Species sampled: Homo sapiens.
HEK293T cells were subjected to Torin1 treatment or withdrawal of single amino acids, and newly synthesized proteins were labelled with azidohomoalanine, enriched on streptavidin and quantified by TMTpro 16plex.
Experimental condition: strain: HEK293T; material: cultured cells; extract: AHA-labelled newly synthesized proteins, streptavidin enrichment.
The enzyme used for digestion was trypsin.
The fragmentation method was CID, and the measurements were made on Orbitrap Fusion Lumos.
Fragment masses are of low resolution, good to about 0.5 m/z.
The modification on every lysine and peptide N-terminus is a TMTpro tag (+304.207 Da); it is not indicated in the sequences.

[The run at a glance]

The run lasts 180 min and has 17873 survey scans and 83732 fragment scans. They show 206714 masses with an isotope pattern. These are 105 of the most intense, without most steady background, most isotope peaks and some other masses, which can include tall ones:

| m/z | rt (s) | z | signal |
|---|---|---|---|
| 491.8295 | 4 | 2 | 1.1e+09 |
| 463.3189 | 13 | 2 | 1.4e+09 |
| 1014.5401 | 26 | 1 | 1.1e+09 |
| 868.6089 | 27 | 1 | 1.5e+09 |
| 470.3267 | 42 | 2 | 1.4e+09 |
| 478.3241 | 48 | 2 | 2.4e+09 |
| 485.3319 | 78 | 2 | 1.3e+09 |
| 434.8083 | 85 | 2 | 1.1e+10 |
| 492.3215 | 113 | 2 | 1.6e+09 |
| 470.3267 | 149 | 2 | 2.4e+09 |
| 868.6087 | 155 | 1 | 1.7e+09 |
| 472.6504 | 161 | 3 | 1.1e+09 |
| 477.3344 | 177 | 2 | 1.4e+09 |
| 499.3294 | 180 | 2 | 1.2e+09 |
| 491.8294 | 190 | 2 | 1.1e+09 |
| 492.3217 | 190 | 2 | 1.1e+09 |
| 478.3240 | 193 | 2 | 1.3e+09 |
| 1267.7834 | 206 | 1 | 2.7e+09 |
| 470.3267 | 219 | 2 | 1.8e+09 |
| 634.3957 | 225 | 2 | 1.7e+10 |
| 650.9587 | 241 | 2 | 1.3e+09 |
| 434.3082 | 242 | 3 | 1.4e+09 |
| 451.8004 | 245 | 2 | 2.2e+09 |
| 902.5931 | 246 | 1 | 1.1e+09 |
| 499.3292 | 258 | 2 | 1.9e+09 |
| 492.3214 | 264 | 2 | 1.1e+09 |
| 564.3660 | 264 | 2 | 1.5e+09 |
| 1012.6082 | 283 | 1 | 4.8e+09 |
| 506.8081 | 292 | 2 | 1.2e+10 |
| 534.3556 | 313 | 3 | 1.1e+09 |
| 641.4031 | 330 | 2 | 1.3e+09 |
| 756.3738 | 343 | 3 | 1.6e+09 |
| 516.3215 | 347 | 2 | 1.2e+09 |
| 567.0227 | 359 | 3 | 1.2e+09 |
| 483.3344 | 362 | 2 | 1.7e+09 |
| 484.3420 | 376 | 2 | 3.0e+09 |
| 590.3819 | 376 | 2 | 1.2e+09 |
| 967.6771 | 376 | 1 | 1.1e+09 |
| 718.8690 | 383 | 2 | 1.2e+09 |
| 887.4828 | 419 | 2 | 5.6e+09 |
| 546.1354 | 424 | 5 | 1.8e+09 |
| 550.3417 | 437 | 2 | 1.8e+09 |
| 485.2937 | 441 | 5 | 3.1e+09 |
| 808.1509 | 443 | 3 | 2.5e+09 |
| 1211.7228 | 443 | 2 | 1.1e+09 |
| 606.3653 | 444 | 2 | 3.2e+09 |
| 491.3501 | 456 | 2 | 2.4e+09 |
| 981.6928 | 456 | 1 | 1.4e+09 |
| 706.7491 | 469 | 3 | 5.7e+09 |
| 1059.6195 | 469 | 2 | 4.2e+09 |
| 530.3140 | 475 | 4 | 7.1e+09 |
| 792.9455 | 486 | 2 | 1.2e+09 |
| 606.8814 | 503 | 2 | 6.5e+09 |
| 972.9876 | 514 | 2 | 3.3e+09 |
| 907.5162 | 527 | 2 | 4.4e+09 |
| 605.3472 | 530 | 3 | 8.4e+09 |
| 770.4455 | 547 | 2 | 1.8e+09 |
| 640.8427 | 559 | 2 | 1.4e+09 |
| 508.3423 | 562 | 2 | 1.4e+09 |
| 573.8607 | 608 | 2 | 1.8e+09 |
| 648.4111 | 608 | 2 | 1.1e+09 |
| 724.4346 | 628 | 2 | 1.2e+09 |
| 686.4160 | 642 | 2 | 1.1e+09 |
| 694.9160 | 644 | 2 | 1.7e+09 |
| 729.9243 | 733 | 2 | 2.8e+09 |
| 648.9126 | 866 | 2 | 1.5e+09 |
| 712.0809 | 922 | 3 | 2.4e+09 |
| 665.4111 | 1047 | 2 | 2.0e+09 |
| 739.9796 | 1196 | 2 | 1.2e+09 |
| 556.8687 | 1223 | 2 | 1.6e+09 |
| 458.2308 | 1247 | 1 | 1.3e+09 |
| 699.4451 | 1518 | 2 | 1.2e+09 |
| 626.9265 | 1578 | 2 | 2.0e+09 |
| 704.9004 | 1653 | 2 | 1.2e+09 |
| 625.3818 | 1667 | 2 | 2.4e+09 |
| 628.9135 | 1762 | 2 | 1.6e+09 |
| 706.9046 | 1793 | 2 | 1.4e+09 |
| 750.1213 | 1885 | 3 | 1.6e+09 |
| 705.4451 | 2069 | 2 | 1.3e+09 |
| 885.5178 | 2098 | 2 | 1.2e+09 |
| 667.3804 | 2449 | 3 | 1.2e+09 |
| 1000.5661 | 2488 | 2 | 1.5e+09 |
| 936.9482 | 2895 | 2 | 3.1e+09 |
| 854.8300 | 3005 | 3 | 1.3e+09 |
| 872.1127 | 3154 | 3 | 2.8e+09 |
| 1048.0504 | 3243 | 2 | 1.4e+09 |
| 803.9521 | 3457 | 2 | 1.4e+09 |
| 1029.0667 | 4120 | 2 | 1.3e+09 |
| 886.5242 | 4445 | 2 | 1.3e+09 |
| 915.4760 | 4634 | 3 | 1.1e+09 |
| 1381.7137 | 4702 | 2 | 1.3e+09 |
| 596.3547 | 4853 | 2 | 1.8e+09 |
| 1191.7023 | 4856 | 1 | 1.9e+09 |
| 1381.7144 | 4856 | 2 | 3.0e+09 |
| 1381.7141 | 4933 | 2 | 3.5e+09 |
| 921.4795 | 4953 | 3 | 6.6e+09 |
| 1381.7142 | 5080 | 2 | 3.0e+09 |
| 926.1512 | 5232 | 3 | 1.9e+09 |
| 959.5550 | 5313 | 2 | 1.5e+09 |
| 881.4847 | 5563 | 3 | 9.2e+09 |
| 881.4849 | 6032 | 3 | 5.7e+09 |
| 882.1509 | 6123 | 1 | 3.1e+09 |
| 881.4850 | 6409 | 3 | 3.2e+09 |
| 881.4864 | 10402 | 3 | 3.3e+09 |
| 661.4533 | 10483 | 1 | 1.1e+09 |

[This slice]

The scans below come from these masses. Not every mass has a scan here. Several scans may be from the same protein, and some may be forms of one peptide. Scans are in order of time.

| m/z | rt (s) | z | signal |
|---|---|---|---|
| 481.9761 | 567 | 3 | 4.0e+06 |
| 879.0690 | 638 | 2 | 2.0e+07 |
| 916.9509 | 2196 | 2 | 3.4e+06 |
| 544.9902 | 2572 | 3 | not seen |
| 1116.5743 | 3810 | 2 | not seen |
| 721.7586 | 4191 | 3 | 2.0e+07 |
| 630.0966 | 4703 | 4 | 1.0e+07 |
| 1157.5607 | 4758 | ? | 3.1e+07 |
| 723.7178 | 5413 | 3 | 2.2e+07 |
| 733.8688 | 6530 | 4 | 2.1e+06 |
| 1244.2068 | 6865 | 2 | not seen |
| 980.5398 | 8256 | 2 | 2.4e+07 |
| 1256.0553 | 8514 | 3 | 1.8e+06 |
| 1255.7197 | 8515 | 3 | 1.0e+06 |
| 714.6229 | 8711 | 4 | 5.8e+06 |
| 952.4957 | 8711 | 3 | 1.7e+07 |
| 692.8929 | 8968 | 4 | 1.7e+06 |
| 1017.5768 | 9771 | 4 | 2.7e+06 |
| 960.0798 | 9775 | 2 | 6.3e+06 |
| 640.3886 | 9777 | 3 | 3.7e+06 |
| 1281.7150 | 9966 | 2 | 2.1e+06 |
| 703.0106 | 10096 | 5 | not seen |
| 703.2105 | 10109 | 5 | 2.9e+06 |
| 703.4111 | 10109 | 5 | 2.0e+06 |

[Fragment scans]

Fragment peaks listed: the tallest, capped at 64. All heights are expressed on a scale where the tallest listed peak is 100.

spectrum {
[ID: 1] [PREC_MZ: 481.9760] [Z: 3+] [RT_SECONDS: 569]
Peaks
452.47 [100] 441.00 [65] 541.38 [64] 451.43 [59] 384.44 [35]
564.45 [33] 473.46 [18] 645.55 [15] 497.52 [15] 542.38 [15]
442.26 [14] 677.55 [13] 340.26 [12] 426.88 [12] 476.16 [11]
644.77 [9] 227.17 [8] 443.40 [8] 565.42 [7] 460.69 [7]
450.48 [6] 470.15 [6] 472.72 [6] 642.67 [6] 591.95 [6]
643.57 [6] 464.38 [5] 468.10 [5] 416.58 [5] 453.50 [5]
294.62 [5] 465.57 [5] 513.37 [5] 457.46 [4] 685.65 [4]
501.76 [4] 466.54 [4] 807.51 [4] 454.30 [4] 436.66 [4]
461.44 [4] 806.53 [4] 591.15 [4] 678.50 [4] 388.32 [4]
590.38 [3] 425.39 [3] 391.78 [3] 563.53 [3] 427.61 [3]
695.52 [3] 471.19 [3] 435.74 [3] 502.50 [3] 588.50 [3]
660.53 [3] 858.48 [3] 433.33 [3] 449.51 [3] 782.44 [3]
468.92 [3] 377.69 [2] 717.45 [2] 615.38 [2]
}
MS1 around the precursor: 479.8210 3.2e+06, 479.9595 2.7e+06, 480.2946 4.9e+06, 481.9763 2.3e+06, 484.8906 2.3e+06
Fragment annotation:
- y1 +K, 451.43
- y2 +I, 564.45
- y3 +L, 677.55
- y4 +E, 806.53
- y5^2+ +P, 452.47
- b1 +H, 442.26
- b2 +V, 541.38
- b4^2+ +PE, 384.44
- b5^2+ +L, 441.00
- b6^2+ +I, 497.52
- y1-H2O, 433.33
- y3-NH3, 660.53
- a2, 513.37
- prec-H2O^3+, 476.16
- b2 isotope, 542.38
- y2 isotope, 565.42
- y3 isotope, 678.50
Peptide: HVPELIK (0.99)
From: Leucine-rich PPR motif-containing protein, mitochondrial (LRPPRC, P42704)

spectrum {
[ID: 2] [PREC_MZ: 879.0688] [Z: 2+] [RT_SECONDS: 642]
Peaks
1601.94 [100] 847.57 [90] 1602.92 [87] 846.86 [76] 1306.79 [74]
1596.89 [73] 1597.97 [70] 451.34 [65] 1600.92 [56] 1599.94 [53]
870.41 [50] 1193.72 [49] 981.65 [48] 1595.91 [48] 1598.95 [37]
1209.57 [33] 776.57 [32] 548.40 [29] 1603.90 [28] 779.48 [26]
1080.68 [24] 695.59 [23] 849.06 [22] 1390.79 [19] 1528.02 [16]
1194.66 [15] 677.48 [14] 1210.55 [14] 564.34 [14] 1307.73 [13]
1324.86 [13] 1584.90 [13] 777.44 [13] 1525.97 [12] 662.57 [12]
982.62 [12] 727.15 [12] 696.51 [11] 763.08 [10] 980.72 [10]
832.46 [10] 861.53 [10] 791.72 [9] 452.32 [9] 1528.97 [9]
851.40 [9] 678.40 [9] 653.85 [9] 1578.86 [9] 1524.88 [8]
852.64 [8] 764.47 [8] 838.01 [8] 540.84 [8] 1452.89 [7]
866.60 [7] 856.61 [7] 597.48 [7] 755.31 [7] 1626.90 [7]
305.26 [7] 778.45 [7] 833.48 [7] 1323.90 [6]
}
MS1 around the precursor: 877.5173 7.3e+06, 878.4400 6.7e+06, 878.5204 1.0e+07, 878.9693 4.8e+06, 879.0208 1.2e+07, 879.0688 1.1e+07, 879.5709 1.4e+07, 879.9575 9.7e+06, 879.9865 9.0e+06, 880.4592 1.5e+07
Fragment annotation:
- y1 +K, 451.34
- y2 +I, 564.34
- y3 +L, 677.48
- y4 +V, 776.57
- y6 +KD, 1323.90
- y6^2+, 662.57
- b2 +EK, 866.60
- b3 +D, 981.65
- b4 +V, 1080.68
- b4^2+, 540.84
- b5 +L, 1193.72
- b5^2+, 597.48
- b6 +I, 1306.79
- prec-H2O^2+, 870.41
- y1 isotope, 452.32
- y4 isotope, 777.44
- b3 isotope, 982.62
- b5 isotope, 1194.66
- b6 isotope, 1307.73
Peptide: EKDVLIK (0.98)
From: Leucine-rich PPR motif-containing protein, mitochondrial (LRPPRC, P42704)

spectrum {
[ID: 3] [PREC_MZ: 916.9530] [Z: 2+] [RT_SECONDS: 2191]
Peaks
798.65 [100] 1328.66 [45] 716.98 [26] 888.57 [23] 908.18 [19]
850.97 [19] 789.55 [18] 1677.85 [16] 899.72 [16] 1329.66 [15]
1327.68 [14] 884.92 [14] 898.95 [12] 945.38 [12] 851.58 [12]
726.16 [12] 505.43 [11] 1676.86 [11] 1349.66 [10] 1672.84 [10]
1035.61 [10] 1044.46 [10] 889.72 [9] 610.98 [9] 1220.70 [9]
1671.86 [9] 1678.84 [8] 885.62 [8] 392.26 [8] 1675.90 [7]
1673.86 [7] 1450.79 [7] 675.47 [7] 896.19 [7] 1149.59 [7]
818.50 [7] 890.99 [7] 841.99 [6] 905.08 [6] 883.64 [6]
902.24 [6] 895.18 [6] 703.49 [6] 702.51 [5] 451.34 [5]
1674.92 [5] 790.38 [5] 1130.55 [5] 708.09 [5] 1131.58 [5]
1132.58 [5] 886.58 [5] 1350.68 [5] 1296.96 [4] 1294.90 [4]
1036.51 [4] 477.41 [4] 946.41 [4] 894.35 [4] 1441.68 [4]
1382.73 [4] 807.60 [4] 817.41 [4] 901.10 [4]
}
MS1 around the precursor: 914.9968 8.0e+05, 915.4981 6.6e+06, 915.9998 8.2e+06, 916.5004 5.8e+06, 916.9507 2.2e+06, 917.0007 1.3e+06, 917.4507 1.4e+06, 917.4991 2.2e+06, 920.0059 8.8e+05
Fragment annotation:
- y8, 945.38
- y9 +V, 1044.46
- b4, 789.55
- b5 +V, 888.57
- b6 +F, 1035.61
- b7 +N, 1149.59
- b8 +A, 1220.70
- b9 +E, 1349.66
- b10 +T, 1450.79
- y12-NH3, 1382.73
- a12, 1672.84
- prec-H2O^2+, 908.18
- b4 isotope, 790.38
- b5 isotope, 889.72
- y8 isotope, 946.41
- b6 isotope, 1036.51
- b9 isotope, 1350.68
Peptide: EQNIVFNAETYSN (0.99)
From: Leucine-rich PPR motif-containing protein, mitochondrial (LRPPRC, P42704)

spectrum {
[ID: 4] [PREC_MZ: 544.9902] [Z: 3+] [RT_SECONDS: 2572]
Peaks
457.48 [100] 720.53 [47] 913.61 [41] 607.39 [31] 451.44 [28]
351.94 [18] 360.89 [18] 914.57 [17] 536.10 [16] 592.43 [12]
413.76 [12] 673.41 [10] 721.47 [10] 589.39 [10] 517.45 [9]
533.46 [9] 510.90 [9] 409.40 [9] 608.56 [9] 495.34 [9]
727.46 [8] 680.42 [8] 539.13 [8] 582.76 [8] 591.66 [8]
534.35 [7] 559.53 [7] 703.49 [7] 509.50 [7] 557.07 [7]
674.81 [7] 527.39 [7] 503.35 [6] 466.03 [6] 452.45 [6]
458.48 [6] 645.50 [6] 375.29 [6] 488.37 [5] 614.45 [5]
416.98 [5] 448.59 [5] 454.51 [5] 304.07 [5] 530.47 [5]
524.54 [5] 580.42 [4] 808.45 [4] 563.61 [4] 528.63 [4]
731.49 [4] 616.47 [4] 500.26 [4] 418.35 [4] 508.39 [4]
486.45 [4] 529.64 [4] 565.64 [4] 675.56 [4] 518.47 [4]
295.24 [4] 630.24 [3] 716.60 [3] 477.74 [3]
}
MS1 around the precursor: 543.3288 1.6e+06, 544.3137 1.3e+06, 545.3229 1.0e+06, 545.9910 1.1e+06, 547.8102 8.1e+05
Fragment annotation:
- y3 +SIR, 375.29
- y4 +Q, 503.35
- y5 +L, 616.47
- y8 +PIS, 913.61
- y8^2+, 457.48
- b3 +SNT, 607.39
- b4 +L, 720.53
- b4^2+, 360.89
- b10^2+, 673.41
- b2-H2O, 488.37
- b3-H2O, 589.39
- b3 isotope, 608.56
- b4 isotope, 721.47
- y8 isotope, 914.57
Peptide: SNTLPISLQSIR (0.99)
From: Leucine-rich PPR motif-containing protein, mitochondrial (LRPPRC, P42704)

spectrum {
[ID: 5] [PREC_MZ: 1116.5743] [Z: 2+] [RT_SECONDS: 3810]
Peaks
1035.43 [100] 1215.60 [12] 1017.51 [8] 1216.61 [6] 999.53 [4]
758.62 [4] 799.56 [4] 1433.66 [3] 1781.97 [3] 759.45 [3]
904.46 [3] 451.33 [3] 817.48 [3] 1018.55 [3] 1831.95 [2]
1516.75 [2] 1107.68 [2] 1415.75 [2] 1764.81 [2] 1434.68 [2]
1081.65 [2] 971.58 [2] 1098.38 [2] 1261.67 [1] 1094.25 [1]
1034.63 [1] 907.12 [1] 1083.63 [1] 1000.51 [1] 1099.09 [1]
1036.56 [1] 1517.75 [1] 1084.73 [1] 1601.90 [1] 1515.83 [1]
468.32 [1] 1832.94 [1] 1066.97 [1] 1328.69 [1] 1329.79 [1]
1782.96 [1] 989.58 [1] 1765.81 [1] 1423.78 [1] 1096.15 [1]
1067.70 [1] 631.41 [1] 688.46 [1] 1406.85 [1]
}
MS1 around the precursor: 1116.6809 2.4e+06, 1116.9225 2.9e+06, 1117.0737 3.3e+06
Fragment annotation:
- y1 +K, 451.33
- y4 +NSF, 799.56
- y8, 1215.60
- b4, 817.48
- b5 +S, 904.46
- b6 +L, 1017.51
- b8 +PF, 1261.67
- b10 +GD, 1433.66
- b13 +NSF, 1781.97
- b6-H2O, 999.53
- prec-H2O^2+, 1107.68
- b6-H2O isotope, 1000.51
- b6 isotope, 1018.55
- y8 isotope, 1216.61
- b10 isotope, 1434.68
- b13 isotope, 1782.96
Peptide: YYGESLPFGDNSFK (0.99)
From: Lysosomal Pro-X carboxypeptidase (PRCP, P42785)

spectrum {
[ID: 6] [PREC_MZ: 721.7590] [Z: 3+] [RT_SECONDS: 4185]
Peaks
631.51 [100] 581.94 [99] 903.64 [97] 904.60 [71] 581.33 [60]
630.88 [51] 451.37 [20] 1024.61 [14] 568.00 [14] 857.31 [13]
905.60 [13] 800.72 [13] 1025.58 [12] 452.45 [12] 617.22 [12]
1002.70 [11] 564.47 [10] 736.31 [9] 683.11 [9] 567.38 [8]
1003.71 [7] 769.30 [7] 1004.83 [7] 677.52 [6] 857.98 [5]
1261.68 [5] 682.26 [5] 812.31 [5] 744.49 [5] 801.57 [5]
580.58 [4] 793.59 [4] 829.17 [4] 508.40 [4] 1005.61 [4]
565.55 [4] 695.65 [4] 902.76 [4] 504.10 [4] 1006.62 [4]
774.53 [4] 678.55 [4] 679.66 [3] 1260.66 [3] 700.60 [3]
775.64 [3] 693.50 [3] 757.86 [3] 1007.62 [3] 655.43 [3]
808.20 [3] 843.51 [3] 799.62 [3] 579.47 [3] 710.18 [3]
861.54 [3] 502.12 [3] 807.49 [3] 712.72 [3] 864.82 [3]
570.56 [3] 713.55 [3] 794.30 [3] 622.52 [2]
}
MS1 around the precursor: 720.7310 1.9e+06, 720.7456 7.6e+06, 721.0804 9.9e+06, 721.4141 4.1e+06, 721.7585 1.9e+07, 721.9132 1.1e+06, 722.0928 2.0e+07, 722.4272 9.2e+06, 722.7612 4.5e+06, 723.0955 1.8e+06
Compared with scan 1, the neutral mass is about 719.35 Da heavier. Shared peaks include scan 1's y1, y2 and y3. Moved by the same mass, divided by the ion's charge: that scan's b2 to 1260.66 (b8 here), b5^2+ to 800.72 (b11^2+ here), b6^2+ to 857.31 (b12^2+ here).
Fragment annotation:
- y1 +K, 451.37
- y2 +I, 564.47
- y3 +L, 677.52
- y5 +PE, 903.64
- y6 +V, 1002.70
- y7^2+ +H, 570.56
- b4, 774.53
- b5 +S, 861.54
- b6 +Y, 1024.61
- b7^2+ +H, 581.33
- b8 +V, 1260.66
- b8^2+, 630.88
- b11^2+ +PEL, 800.72
- b12^2+ +I, 857.31
- b5-H2O, 843.51
- y2 isotope, 565.55
- y3 isotope, 678.55
- y5 isotope, 904.60
- y6 isotope, 1003.71
- b6 isotope, 1025.58
Peptide: NLLESYHVPELIK (0.99)
From: Leucine-rich PPR motif-containing protein, mitochondrial (LRPPRC, P42704)

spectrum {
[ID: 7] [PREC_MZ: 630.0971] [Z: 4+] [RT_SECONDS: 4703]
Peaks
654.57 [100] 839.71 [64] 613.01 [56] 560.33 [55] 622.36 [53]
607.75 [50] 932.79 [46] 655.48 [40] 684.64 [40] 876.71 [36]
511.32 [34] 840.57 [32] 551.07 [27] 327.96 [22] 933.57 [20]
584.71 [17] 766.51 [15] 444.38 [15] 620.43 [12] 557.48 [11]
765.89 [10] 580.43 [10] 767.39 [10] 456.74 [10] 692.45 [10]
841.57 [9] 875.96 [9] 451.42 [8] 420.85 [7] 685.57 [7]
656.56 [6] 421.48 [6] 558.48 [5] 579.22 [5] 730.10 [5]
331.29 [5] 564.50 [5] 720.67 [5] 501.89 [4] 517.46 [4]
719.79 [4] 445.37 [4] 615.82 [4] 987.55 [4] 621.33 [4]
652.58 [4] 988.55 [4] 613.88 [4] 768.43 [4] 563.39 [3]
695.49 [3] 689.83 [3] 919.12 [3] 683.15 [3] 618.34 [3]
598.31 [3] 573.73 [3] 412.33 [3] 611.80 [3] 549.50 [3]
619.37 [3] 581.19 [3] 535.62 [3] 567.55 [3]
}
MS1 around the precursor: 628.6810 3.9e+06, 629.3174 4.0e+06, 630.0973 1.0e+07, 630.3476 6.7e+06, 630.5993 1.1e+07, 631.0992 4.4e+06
Fragment annotation:
- y3 +VGR, 331.29
- y4 +L, 444.38
- y5 +L, 557.48
- y6 +P, 654.57
- y6^2+, 327.96
- y7 +W, 840.57
- y7^2+, 420.85
- y14^2+, 875.96
- y14^3+, 584.71
- b2 +EE, 563.39
- b3 +G, 620.43
- b9^2+, 684.64
- b10^2+ +Y, 765.89
- b10^3+, 511.32
- b11^2+ +F, 839.71
- b11^3+, 560.33
- b12^2+ +W, 932.79
- b12^3+, 622.36
- y4 isotope, 445.37
- y5 isotope, 558.48
- b3 isotope, 621.33
- y6 isotope, 655.48
- y7 isotope, 841.57
Peptide: EEGFPIRPHYFWPLLVGR (0.99)
From: Leucine-rich PPR motif-containing protein, mitochondrial (LRPPRC, P42704)

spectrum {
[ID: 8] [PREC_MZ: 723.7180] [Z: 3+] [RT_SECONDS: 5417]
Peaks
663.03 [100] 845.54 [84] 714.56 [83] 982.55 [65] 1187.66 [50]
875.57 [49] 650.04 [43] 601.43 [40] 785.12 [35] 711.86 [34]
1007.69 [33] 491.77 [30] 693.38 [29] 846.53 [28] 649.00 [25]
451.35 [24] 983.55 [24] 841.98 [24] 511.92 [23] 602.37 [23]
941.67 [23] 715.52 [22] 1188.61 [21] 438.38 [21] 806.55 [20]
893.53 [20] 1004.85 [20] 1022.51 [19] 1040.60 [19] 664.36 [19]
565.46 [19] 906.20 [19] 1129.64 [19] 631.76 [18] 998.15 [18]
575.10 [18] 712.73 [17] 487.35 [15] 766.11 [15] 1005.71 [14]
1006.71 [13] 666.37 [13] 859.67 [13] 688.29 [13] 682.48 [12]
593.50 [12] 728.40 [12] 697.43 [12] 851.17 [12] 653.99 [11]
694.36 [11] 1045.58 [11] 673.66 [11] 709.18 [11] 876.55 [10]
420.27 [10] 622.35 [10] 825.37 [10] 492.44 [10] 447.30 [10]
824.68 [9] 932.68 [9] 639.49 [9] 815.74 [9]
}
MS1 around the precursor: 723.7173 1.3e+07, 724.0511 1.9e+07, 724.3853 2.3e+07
Fragment annotation:
- y5, 487.35
- y6 +N, 601.43
- y7 +L, 714.56
- y8 +M, 845.54
- y9 +H, 982.55
- y9^2+, 491.77
- y10 +F, 1129.64
- y10^2+, 565.46
- y12^2+ +SF, 682.48
- y16^2+, 875.57
- b1 +D, 420.27
- b3 +TT, 622.35
- b4 +A, 693.38
- b5 +L, 806.55
- b6 +S, 893.53
- b7 +F, 1040.60
- b8 +F, 1187.66
- b9^2+ +H, 663.03
- b10^2+ +M, 728.40
- b11^2+ +L, 785.12
- b12^2+ +N, 841.98
- b14^2+ +GA, 906.20
- b15^2+ +A, 941.67
- b16^2+ +L, 998.15
- y7-NH3, 697.43
- b15-H2O^2+, 932.68
- b4 isotope, 694.36
- y7 isotope, 715.52
- y8 isotope, 846.53
- y9 isotope, 983.55
- b8 isotope, 1188.61
Peptide: DTTALSFFHMLNGAALR (0.99)
From: Leucine-rich PPR motif-containing protein, mitochondrial (LRPPRC, P42704)

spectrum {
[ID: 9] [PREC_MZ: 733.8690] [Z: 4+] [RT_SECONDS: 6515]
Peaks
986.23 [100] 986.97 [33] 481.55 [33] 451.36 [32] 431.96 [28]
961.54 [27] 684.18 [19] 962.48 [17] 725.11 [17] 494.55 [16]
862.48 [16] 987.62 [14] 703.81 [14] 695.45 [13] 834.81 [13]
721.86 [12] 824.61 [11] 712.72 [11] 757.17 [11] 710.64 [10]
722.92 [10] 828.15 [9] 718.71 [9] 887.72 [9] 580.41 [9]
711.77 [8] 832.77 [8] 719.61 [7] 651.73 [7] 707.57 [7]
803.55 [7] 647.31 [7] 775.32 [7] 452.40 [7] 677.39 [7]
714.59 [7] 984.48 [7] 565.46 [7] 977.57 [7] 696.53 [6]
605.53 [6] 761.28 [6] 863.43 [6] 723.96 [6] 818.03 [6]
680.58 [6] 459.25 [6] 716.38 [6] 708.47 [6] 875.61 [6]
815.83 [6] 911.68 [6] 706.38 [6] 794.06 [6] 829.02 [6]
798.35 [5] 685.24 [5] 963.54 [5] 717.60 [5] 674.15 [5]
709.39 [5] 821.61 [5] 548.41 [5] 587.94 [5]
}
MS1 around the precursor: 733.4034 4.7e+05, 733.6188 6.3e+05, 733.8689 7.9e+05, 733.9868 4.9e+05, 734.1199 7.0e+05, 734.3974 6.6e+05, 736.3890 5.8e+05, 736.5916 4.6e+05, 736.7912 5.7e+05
Fragment annotation:
- y1 +K, 451.36
- y2 +E, 580.41
- y3 +D, 695.45
- y4 +E, 824.61
- y5 +Y, 987.62
- y5^2+, 494.55
- y9^2+, 757.17
- y13^2+, 986.23
- b5, 862.48
- b5^2+, 431.96
- b6 +V, 961.54
- b6^2+, 481.55
- b10^2+, 710.64
- y3-H2O, 677.39
- b4-NH3, 716.38
- y1 isotope, 452.40
- y3 isotope, 696.53
- b5 isotope, 863.43
- b6 isotope, 962.48
Peptide: EGNQEVPFDVPELWYEDEK selected as M+1 (0.95)
From: Leucine-rich PPR motif-containing protein, mitochondrial (LRPPRC, P42704)

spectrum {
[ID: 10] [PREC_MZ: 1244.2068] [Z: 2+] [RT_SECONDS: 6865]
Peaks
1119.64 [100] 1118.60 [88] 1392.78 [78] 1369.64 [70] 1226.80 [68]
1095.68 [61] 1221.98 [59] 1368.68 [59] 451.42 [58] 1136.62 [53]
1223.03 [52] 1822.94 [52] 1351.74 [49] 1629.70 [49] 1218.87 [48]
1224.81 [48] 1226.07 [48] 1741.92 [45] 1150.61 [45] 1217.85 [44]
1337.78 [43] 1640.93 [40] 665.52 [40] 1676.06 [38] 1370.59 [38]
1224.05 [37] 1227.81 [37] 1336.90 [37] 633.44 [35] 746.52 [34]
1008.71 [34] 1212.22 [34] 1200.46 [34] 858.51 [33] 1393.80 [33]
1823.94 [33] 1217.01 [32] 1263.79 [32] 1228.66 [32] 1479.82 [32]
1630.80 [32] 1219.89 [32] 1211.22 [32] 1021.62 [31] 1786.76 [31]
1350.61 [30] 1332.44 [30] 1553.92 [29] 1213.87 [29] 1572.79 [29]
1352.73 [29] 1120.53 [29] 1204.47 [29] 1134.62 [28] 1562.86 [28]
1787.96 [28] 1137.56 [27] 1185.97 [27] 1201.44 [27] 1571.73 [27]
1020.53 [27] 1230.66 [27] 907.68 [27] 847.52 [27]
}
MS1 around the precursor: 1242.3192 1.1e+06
Fragment annotation:
- y1 +K, 451.42
- y3 +TL, 665.52
- y5 +LE, 907.68
- y6 +T, 1008.71
- y7 +S, 1095.68
- y8 +E, 1224.81
- y9 +L, 1337.78
- y11 +SE, 1553.92
- y12 +S, 1640.93
- y13 +T, 1741.92
- b3 +TVQ, 633.44
- b4 +L, 746.52
- b5 +T, 847.52
- b7 +SS, 1021.62
- b8 +E, 1150.61
- b9 +L, 1263.79
- b10 +E, 1392.78
- b11 +S, 1479.82
- b14 +TLE, 1822.94
- b12-H2O, 1562.86
- b10 isotope, 1393.80
- b14 isotope, 1823.94
Peptide: TVQLTSSELESTLETLK (0.99)
From: Leucine-rich PPR motif-containing protein, mitochondrial (LRPPRC, P42704)

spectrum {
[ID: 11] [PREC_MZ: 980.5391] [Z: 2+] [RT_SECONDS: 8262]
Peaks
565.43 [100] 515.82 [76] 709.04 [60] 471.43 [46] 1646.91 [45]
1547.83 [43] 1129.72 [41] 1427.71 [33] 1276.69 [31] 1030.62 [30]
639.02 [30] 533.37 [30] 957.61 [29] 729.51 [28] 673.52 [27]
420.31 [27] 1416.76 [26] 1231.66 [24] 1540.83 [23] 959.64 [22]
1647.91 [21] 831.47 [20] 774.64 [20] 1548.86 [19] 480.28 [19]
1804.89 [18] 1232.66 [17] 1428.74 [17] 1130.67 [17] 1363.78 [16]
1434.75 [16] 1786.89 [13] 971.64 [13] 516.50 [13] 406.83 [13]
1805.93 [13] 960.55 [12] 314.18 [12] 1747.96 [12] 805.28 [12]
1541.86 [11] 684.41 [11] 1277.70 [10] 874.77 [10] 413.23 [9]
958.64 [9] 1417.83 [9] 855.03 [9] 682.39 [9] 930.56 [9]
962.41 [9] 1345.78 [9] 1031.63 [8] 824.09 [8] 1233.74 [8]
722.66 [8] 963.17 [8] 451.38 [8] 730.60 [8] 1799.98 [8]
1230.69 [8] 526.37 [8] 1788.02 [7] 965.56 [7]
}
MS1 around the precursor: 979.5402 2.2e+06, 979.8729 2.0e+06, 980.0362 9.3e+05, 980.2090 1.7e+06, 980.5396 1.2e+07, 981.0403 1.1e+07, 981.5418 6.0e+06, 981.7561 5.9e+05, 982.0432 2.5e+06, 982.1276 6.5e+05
Fragment annotation:
- y3 +TGH, 314.18
- y4 +V, 413.23
- y5 +L, 526.37
- y7 +SA, 684.41
- y8 +F, 831.47
- y9 +V, 930.56
- y12 +TEA, 1231.66
- y14 +PV, 1427.71
- y15 +L, 1540.83
- b1 +D, 420.31
- b2 +L, 533.37
- b4 +PV, 729.51
- b6 +TE, 959.64
- b7 +A, 1030.62
- b8 +V, 1129.72
- b9 +F, 1276.69
- b10 +S, 1363.78
- b11 +A, 1434.75
- b12 +L, 1547.83
- b13 +V, 1646.91
- b14 +T, 1747.96
- b15 +G, 1804.89
- b10-H2O, 1345.78
- b11-H2O, 1416.76
- prec-H2O^2+, 971.64
- b4 isotope, 730.60
- b6 isotope, 960.55
- b7 isotope, 1031.63
- y12 isotope, 1232.66
- b9 isotope, 1277.70
- b11-H2O isotope, 1417.83
- y14 isotope, 1428.74
- y15 isotope, 1541.86
- b12 isotope, 1548.86
- b13 isotope, 1647.91
- b15 isotope, 1805.93
Peptide: DLPVTEAVFSALVTGH (0.99)
From: Leucine-rich PPR motif-containing protein, mitochondrial (LRPPRC, P42704)

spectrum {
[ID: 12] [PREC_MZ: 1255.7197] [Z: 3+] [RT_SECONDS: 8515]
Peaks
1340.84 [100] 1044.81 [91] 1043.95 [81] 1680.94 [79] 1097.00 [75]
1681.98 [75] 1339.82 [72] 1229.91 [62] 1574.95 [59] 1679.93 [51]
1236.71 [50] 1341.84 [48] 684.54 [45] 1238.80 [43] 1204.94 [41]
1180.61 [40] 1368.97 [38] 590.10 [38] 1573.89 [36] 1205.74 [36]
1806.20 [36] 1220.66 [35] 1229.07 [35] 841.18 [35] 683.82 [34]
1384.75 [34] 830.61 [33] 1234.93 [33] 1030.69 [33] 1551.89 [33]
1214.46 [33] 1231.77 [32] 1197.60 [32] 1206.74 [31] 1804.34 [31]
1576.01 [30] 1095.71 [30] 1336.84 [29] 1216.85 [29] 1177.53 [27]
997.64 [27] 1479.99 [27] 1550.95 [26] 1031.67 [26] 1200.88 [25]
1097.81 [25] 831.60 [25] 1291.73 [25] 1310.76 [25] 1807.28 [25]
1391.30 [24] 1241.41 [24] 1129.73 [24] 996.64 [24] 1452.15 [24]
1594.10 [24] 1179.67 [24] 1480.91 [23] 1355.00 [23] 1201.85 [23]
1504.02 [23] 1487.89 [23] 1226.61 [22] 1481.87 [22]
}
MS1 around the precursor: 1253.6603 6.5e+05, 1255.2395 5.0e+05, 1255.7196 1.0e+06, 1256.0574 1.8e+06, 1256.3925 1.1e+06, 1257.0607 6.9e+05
Fragment annotation:
- y4, 830.61
- y6 +TV, 1030.69
- y7 +V, 1129.73
- y9 +PL, 1339.82
- y11 +SF, 1573.89
- y16^2+, 1043.95
- y20^2+, 1229.07
- b6, 996.64
- b7 +V, 1095.71
- b10^2+ +TLG, 683.82
- b11 +L, 1479.99
- b12 +A, 1550.95
- b13 +E, 1679.93
- b18^2+, 1097.00
- b8-NH3, 1179.67
- b9-H2O, 1291.73
- y6 isotope, 1031.67
- b11 isotope, 1480.91
Peptide: QLHEAIVTLGLAEPSTNISFPLVTVHLEK (0.90)
From: Leucine-rich PPR motif-containing protein, mitochondrial (LRPPRC, P42704)

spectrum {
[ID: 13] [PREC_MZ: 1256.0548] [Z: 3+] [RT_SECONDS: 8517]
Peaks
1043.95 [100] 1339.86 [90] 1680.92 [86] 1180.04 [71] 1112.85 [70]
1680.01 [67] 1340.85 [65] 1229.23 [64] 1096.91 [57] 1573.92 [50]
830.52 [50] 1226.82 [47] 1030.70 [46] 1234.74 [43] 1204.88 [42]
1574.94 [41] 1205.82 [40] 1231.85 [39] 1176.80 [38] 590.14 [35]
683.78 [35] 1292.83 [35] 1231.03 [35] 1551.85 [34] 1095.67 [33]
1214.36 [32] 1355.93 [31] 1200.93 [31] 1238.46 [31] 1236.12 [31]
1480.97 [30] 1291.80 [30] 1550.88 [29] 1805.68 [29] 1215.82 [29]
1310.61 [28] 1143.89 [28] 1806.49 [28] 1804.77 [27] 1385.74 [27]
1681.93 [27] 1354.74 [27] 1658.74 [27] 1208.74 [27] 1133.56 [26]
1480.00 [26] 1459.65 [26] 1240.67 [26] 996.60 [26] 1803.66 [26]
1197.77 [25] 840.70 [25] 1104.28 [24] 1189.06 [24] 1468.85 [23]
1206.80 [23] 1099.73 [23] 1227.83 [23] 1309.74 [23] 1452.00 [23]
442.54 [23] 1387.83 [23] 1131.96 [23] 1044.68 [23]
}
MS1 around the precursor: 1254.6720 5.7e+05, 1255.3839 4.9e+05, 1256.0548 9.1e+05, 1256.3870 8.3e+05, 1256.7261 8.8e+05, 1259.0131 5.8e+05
Compared with scan 12, the neutral mass is about 1.01 Da heavier. Recurring here: scan 12's b13, b18^2+, y4, y6, y9, y11, y16^2+ and y20^2+.
Fragment annotation:
- y4, 830.52
- y6 +TV, 1030.70
- y9 +PLV, 1339.86
- y11 +SF, 1573.92
- y16^2+, 1043.95
- y19^2+ +LAE, 1200.93
- y20^2+ +G, 1229.23
- y23^2+ +VTL, 1385.74
- b5^2+, 442.54
- b6 +I, 996.60
- b7 +V, 1095.67
- b9 +TL, 1309.74
- b11 +GL, 1480.00
- b12 +A, 1550.88
- b13 +E, 1680.01
- b13^2+, 840.70
- b18^2+, 1096.91
- b20^2+ +SF, 1214.36
- y17-H2O^2+, 1099.73
- b9-H2O, 1291.80
- b9-NH3, 1292.83
- a11, 1452.00
- b28^2+ or y28-H2O^2+, 1658.74
- y9 isotope, 1340.85
- b12 isotope, 1551.85
- y11 isotope, 1574.94
- b13 isotope, 1680.92
Peptide: QLHEAIVTLGLAEPSTN[Deamidated]ISFPLVTVHLEK (0.50); else QLHEAIVTLGLAEPSTNISFPLVTVHLEK selected as M+1 (0.15)
From: Leucine-rich PPR motif-containing protein, mitochondrial (LRPPRC, P42704), if the peptide is right

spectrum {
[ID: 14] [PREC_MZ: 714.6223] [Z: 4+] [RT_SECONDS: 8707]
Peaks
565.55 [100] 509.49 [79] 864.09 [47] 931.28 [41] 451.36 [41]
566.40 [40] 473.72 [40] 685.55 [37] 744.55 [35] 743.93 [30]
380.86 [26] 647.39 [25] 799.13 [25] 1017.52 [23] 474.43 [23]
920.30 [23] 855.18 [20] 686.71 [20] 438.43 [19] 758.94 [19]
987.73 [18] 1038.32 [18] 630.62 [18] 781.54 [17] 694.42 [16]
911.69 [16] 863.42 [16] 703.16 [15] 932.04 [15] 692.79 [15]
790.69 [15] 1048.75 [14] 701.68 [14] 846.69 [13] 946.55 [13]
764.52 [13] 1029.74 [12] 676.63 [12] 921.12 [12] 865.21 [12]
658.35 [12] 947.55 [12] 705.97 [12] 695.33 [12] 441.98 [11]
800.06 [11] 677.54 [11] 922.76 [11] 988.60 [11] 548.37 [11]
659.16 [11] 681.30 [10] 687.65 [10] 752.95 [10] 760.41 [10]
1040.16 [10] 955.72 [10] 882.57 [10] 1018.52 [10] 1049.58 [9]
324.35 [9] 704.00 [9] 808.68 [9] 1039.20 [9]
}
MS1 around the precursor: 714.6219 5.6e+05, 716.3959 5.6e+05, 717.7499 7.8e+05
Fragment annotation:
- y1 +K, 451.36
- y2 +N, 565.55
- y3 +E, 694.42
- y4 +S, 781.54
- y5 +T, 882.57
- y5^2+, 441.98
- y9^2+, 685.55
- y11^2+ +NI, 799.13
- y12^2+ +E, 863.42
- y13^2+ +I, 920.30
- y14^2+ +A, 955.72
- y16^2+ +DA, 1048.75
- b3 +NNN, 647.39
- b4 +I, 760.41
- b6 +DA, 946.55
- b7 +A, 1017.52
- b7^2+, 509.49
- b11^2+, 743.93
- b12^2+ +E, 808.68
- b14^2+ +NM, 931.28
- b15^2+ +L, 987.73
- b16^2+ +T, 1038.32
- y2-NH3, 548.37
- y2 isotope, 566.40
- b7 isotope, 1018.52
Peptide: NNNIDAAIENIENMLTSENK (0.99)
From: Leucine-rich PPR motif-containing protein, mitochondrial (LRPPRC, P42704)

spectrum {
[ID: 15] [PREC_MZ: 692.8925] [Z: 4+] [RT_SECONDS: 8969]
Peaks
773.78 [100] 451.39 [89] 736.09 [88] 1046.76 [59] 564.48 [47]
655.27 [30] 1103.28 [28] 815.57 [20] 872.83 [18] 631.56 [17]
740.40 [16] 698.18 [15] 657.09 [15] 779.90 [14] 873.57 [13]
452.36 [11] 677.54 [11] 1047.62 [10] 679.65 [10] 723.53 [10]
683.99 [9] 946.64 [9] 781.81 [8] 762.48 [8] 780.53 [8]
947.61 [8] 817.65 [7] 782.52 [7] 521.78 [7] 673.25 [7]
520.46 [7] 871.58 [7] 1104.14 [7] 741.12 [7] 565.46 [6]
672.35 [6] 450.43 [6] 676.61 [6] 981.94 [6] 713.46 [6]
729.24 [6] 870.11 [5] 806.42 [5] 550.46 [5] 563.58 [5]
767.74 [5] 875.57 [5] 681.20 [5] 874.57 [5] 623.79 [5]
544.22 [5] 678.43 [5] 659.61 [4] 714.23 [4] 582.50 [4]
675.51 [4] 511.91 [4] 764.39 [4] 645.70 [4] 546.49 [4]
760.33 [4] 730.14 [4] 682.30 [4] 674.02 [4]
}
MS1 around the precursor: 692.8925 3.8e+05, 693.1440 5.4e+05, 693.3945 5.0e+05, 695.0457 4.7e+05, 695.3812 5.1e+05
Fragment annotation:
- y1 +K, 451.39
- y2 +I, 564.48
- y3 +L, 677.54
- y10^2+, 698.18
- y13^2+ +SEQ, 870.11
- b10^2+, 723.53
- b11^2+ +L, 779.90
- b12^2+ +A, 815.57
- b13^2+ +D, 872.83
- b14^2+ +F, 946.64
- b16^2+ +AE, 1046.76
- b17^2+ +L, 1103.28
- y1 isotope, 452.36
- y2 isotope, 565.46
- y3 isotope, 678.43
Peptide: HLNFLTSEQALADFAELIK (0.99)
From: Lysosomal Pro-X carboxypeptidase (PRCP, P42785)

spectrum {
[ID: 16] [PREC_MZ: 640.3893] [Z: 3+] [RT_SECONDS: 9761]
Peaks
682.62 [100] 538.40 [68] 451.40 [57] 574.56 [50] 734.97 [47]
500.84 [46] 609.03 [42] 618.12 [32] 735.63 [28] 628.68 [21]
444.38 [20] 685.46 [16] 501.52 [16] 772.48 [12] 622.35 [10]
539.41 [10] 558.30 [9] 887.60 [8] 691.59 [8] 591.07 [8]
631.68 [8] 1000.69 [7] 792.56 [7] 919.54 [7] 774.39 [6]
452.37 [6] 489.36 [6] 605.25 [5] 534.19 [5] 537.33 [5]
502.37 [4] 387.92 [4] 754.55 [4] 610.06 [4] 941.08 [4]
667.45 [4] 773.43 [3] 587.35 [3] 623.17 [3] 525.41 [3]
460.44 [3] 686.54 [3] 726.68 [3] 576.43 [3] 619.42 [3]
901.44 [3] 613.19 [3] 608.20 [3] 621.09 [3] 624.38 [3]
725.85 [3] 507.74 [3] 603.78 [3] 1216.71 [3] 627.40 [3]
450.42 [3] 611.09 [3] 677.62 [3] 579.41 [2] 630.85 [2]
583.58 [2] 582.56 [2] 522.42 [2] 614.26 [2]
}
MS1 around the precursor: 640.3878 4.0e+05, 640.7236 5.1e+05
Fragment annotation:
- y1 +K, 451.40
- y2 +S, 538.40
- y3 +F, 685.46
- y4 +S, 772.48
- y5 +F, 919.54
- y5^2+, 460.44
- b5, 887.60
- b5^2+, 444.38
- b6 +I, 1000.69
- b6^2+, 500.84
- b7^2+ +F, 574.56
- b8^2+ +S, 618.12
- b9^2+ +F, 691.59
- b10^2+ +S, 734.97
- y3-H2O, 667.45
- y4-H2O, 754.55
- b8-H2O^2+, 609.03
- b9-H2O^2+, 682.62
- y1 isotope, 452.37
- y2 isotope, 539.41
- y3 isotope, 686.54
- y4 isotope, 773.43
Peptide: DLLQIIFSFSK (0.99)
From: Leucine-rich PPR motif-containing protein, mitochondrial (LRPPRC, P42704)

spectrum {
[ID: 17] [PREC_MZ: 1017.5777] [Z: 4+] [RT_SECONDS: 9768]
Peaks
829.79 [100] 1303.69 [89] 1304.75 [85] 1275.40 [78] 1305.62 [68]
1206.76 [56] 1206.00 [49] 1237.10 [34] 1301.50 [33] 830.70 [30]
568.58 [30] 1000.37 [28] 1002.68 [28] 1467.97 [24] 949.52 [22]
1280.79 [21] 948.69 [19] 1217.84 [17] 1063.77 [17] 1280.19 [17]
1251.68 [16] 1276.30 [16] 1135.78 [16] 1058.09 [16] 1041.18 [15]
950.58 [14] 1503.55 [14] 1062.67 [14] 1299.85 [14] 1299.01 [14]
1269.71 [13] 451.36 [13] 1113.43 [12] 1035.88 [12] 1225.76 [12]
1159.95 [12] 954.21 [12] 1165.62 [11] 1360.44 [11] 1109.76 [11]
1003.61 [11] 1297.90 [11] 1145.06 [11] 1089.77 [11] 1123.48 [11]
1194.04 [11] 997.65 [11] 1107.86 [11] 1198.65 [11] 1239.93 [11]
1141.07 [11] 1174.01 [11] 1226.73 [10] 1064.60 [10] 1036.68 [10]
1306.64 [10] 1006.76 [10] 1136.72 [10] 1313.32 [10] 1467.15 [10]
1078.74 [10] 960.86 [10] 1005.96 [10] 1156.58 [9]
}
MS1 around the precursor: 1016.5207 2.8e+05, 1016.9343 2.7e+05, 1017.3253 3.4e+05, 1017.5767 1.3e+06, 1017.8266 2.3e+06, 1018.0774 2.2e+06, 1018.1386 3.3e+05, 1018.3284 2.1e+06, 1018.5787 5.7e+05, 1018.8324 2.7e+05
Fragment annotation:
- y8, 1135.78
- y8^2+, 568.58
- y17^2+, 1107.86
- y19^2+ +PV, 1206.00
- y21^2+ +YK, 1503.55
- y21^3+, 1002.68
- b6, 949.52
- b7 +I, 1062.67
- b8 +Y, 1225.76
- b9^2+ +K, 829.79
- b13^2+, 1035.88
- b17^2+, 1303.69
- b20^2+ +LVD, 1467.15
- b6 isotope, 950.58
- y8 isotope, 1136.72
- b8 isotope, 1226.73
Peptide: LANQFAIYKPVTDFFLQLVDAGKVDDAR (0.90)
From: Leucine-rich PPR motif-containing protein, mitochondrial (LRPPRC, P42704)

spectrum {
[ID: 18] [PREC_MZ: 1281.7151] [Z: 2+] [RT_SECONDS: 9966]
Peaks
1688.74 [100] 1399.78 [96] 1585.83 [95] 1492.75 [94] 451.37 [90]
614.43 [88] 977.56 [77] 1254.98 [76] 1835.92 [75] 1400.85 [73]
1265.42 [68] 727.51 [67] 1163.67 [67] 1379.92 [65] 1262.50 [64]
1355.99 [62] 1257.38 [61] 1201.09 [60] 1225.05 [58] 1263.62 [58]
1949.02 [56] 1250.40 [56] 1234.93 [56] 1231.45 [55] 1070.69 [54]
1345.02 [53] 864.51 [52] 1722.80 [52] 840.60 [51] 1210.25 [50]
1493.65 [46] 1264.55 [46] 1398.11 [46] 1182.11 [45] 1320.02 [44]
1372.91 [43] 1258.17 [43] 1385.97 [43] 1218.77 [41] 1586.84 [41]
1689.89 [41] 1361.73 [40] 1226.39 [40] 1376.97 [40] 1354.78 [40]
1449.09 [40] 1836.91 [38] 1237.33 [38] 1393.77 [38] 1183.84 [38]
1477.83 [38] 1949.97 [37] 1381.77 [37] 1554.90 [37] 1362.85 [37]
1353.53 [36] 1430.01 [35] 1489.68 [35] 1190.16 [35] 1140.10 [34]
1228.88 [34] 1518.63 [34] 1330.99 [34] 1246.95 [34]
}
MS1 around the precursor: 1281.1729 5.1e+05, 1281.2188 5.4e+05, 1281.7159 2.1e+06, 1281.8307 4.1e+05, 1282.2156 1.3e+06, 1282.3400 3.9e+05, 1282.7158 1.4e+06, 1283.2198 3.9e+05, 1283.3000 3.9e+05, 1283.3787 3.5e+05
Fragment annotation:
- y1 +K, 451.37
- y2 +Y, 614.43
- y3 +L, 727.51
- y4 +L, 840.60
- y6 +TE, 1070.69
- y7 +I, 1183.84
- y9 +SE, 1399.78
- y10 +W, 1585.83
- b5, 864.51
- b6 +L, 977.56
- b7 +W, 1163.67
- b10 +SEI, 1492.75
- b12 +TE, 1722.80
- b13 +L, 1835.92
- b14 +L, 1949.02
- b9-H2O, 1361.73
- b9-H2O isotope, 1362.85
- y9 isotope, 1400.85
- b10 isotope, 1493.65
- y10 isotope, 1586.84
- b13 isotope, 1836.91
- b14 isotope, 1949.97
Peptide: SMNINLWSEITELLYK (0.90)
From: Leucine-rich PPR motif-containing protein, mitochondrial (LRPPRC, P42704)

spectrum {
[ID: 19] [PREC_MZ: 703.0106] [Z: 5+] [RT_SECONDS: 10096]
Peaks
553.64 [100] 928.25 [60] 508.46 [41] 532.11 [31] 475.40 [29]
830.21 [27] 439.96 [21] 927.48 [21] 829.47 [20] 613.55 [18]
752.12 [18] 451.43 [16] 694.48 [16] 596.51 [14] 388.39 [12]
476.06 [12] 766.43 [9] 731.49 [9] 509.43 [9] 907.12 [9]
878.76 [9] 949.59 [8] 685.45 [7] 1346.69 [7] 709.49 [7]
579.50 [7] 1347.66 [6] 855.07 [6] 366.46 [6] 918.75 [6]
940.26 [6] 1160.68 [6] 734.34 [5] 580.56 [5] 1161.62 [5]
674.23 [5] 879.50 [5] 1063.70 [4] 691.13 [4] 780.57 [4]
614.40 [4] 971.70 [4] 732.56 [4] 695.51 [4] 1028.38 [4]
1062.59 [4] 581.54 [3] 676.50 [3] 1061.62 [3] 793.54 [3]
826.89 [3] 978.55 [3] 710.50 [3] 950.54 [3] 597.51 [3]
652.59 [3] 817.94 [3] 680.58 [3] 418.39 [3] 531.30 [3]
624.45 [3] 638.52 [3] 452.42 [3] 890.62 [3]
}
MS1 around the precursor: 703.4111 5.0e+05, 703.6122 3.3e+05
Fragment annotation:
- y1 +K, 451.43
- y2 +G, 508.46
- y3 +A, 579.50
- y4 +D, 694.48
- y5 +V, 793.54
- b1 +L, 418.39
- b4 +ANQ, 731.49
- b5^2+ +F, 439.96
- b6 +A, 949.59
- b6^2+, 475.40
- b7^2+ +I, 532.11
- b8^2+ +Y, 613.55
- y4-H2O, 676.50
- y12^2+ or b9^2+, 829.47
- y14^2+ or b11^2+, 927.48
- y1 isotope, 452.42
- y2 isotope, 509.43
- y4 isotope, 695.51
- b4 isotope, 732.56
- b6 isotope, 950.54
Peptide: LANQFAIYKPVTDFFLQLVDAGK (0.99)
From: Leucine-rich PPR motif-containing protein, mitochondrial (LRPPRC, P42704)

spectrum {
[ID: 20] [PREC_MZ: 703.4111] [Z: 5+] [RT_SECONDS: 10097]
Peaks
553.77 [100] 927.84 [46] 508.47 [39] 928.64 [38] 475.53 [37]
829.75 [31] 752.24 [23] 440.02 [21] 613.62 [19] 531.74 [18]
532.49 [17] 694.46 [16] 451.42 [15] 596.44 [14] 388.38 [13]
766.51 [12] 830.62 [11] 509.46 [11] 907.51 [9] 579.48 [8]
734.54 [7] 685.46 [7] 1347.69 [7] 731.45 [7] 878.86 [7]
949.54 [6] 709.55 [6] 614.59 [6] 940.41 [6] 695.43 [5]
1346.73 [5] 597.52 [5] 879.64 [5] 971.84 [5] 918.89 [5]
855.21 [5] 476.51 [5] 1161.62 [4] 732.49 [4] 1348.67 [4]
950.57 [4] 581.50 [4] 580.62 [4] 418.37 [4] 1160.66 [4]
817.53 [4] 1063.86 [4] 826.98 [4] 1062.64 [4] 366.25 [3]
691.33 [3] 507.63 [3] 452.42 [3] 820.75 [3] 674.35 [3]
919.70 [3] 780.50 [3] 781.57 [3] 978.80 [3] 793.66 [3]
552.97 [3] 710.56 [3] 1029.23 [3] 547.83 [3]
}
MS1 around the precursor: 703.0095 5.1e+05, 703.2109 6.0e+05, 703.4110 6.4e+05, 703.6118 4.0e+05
Fragment annotation:
- y1 +K, 451.42
- y2 +G, 508.47
- y3 +A, 579.48
- y4 +D, 694.46
- y5 +V, 793.66
- b1 +L, 418.37
- b4 +ANQ, 731.45
- b5^2+ +F, 440.02
- b6 +A, 949.54
- b6^2+, 475.53
- b7 +I, 1062.64
- b8^2+ +Y, 613.62
- y12^2+ or b9^2+, 829.75
- b11^2+ or y14^2+, 927.84
- y1 isotope, 452.42
- y2 isotope, 509.46
- y4 isotope, 695.43
- b4 isotope, 732.49
- b6 isotope, 950.57
Peptide: LANQFAIYKPVTDFFLQLVDAGK selected as M+2 (0.90)
From: Leucine-rich PPR motif-containing protein, mitochondrial (LRPPRC, P42704)

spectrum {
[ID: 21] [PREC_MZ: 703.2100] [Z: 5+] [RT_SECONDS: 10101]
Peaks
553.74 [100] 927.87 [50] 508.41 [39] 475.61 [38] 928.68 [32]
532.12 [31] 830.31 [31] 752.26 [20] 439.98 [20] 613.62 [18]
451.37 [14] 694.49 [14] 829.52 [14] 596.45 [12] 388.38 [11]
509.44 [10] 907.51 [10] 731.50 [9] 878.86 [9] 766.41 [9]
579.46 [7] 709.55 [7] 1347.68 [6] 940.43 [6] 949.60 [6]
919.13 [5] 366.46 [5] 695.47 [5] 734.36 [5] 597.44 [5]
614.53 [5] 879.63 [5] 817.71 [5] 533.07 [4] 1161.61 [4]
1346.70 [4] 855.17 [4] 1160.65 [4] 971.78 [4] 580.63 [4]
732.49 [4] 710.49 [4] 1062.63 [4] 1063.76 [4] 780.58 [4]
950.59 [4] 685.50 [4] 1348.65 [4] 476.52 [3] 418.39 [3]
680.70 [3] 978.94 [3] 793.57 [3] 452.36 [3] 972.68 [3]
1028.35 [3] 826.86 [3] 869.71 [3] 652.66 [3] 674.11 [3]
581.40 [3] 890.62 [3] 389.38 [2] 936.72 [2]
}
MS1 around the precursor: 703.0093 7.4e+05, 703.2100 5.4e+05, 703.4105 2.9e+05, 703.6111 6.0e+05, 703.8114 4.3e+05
Fragment annotation:
- y1 +K, 451.37
- y2 +G, 508.41
- y3 +A, 579.46
- y4 +D, 694.49
- y5 +V, 793.57
- b1 +L, 418.39
- b4 +ANQ, 731.50
- b5^2+ +F, 439.98
- b6 +A, 949.60
- b7 +I, 1062.63
- b7^2+, 532.12
- b8^2+ +Y, 613.62
- y12^2+ or b9^2+, 829.52
- y18^3+ or y13^2+, 878.86
- b11^2+ or y14^2+, 927.87
- y1 isotope, 452.36
- y2 isotope, 509.44
- y4 isotope, 695.47
- b4 isotope, 732.49
- b6 isotope, 950.59
Peptide: LANQFAIYKPVTDFFLQLVDAGK selected as M+1 (0.35); else LANQFAIYKPVTDFFLQ[Deamidated]LVDAGK (0.20); else LAN[Deamidated]QFAIYKPVTDFFLQLVDAGK (0.15); else LANQ[Deamidated]FAIYKPVTDFFLQLVDAGK (0.10)
From: Leucine-rich PPR motif-containing protein, mitochondrial (LRPPRC, P42704), if the peptide is right

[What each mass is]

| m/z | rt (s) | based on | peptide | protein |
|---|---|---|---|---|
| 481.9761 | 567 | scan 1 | HVPELIK | LRPPRC |
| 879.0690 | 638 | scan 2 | EKDVLIK | LRPPRC |
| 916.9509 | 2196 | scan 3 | EQNIVFNAETYSN | LRPPRC |
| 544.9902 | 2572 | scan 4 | SNTLPISLQSIR | LRPPRC |
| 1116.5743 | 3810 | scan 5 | YYGESLPFGDNSFK | PRCP |
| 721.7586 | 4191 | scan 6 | NLLESYHVPELIK | LRPPRC |
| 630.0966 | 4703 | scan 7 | EEGFPIRPHYFWPLLVGR | LRPPRC |
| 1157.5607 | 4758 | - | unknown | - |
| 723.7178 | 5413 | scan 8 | DTTALSFFHMLNGAALR | LRPPRC |
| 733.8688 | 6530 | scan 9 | EGNQEVPFDVPELWYEDEK selected as M+1 | LRPPRC |
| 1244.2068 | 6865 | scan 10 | TVQLTSSELESTLETLK | LRPPRC |
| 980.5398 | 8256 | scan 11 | DLPVTEAVFSALVTGH | LRPPRC |
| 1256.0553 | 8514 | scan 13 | QLHEAIVTLGLAEPSTN[Deamidated]ISFPLVTVHLEK (uncertain) | LRPPRC, if the peptide is right |
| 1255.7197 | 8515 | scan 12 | QLHEAIVTLGLAEPSTNISFPLVTVHLEK | LRPPRC |
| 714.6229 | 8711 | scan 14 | NNNIDAAIENIENMLTSENK | LRPPRC |
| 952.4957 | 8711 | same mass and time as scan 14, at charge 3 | NNNIDAAIENIENMLTSENK | LRPPRC |
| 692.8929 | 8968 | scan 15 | HLNFLTSEQALADFAELIK | PRCP |
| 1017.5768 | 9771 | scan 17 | LANQFAIYKPVTDFFLQLVDAGKVDDAR | LRPPRC |
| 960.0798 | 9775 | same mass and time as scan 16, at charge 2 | DLLQIIFSFSK | LRPPRC |
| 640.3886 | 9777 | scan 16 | DLLQIIFSFSK | LRPPRC |
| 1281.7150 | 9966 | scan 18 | SMNINLWSEITELLYK | LRPPRC |
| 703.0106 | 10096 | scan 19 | LANQFAIYKPVTDFFLQLVDAGK | LRPPRC |
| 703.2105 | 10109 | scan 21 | LANQFAIYKPVTDFFLQLVDAGK selected as M+1 (only a guess) | LRPPRC, if the peptide is right |
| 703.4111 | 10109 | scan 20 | LANQFAIYKPVTDFFLQLVDAGK selected as M+2 | LRPPRC |

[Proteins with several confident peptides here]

- Scans 1, 2, 3, 4, 6, 7, 8, 9, 10, 11, 12, 14, 16, 17, 18, 19 and 20: 16 peptides of Leucine-rich PPR motif-containing protein, mitochondrial (LRPPRC, P42704). These scans cover residues 227-242, 304-314, 432-449, 530-541, 551-566, 628-640, 656-672, 776-799, 807-835, 1002-1020, 1060-1072, 1190-1209 and 1244-1271 of its 1394 residues. Scans 13 and 21 may belong here too.
- Scans 5 and 15: 2 peptides of Lysosomal Pro-X carboxypeptidase (PRCP, P42785). These scans cover residues 124-137 and 141-159 of its 496 residues.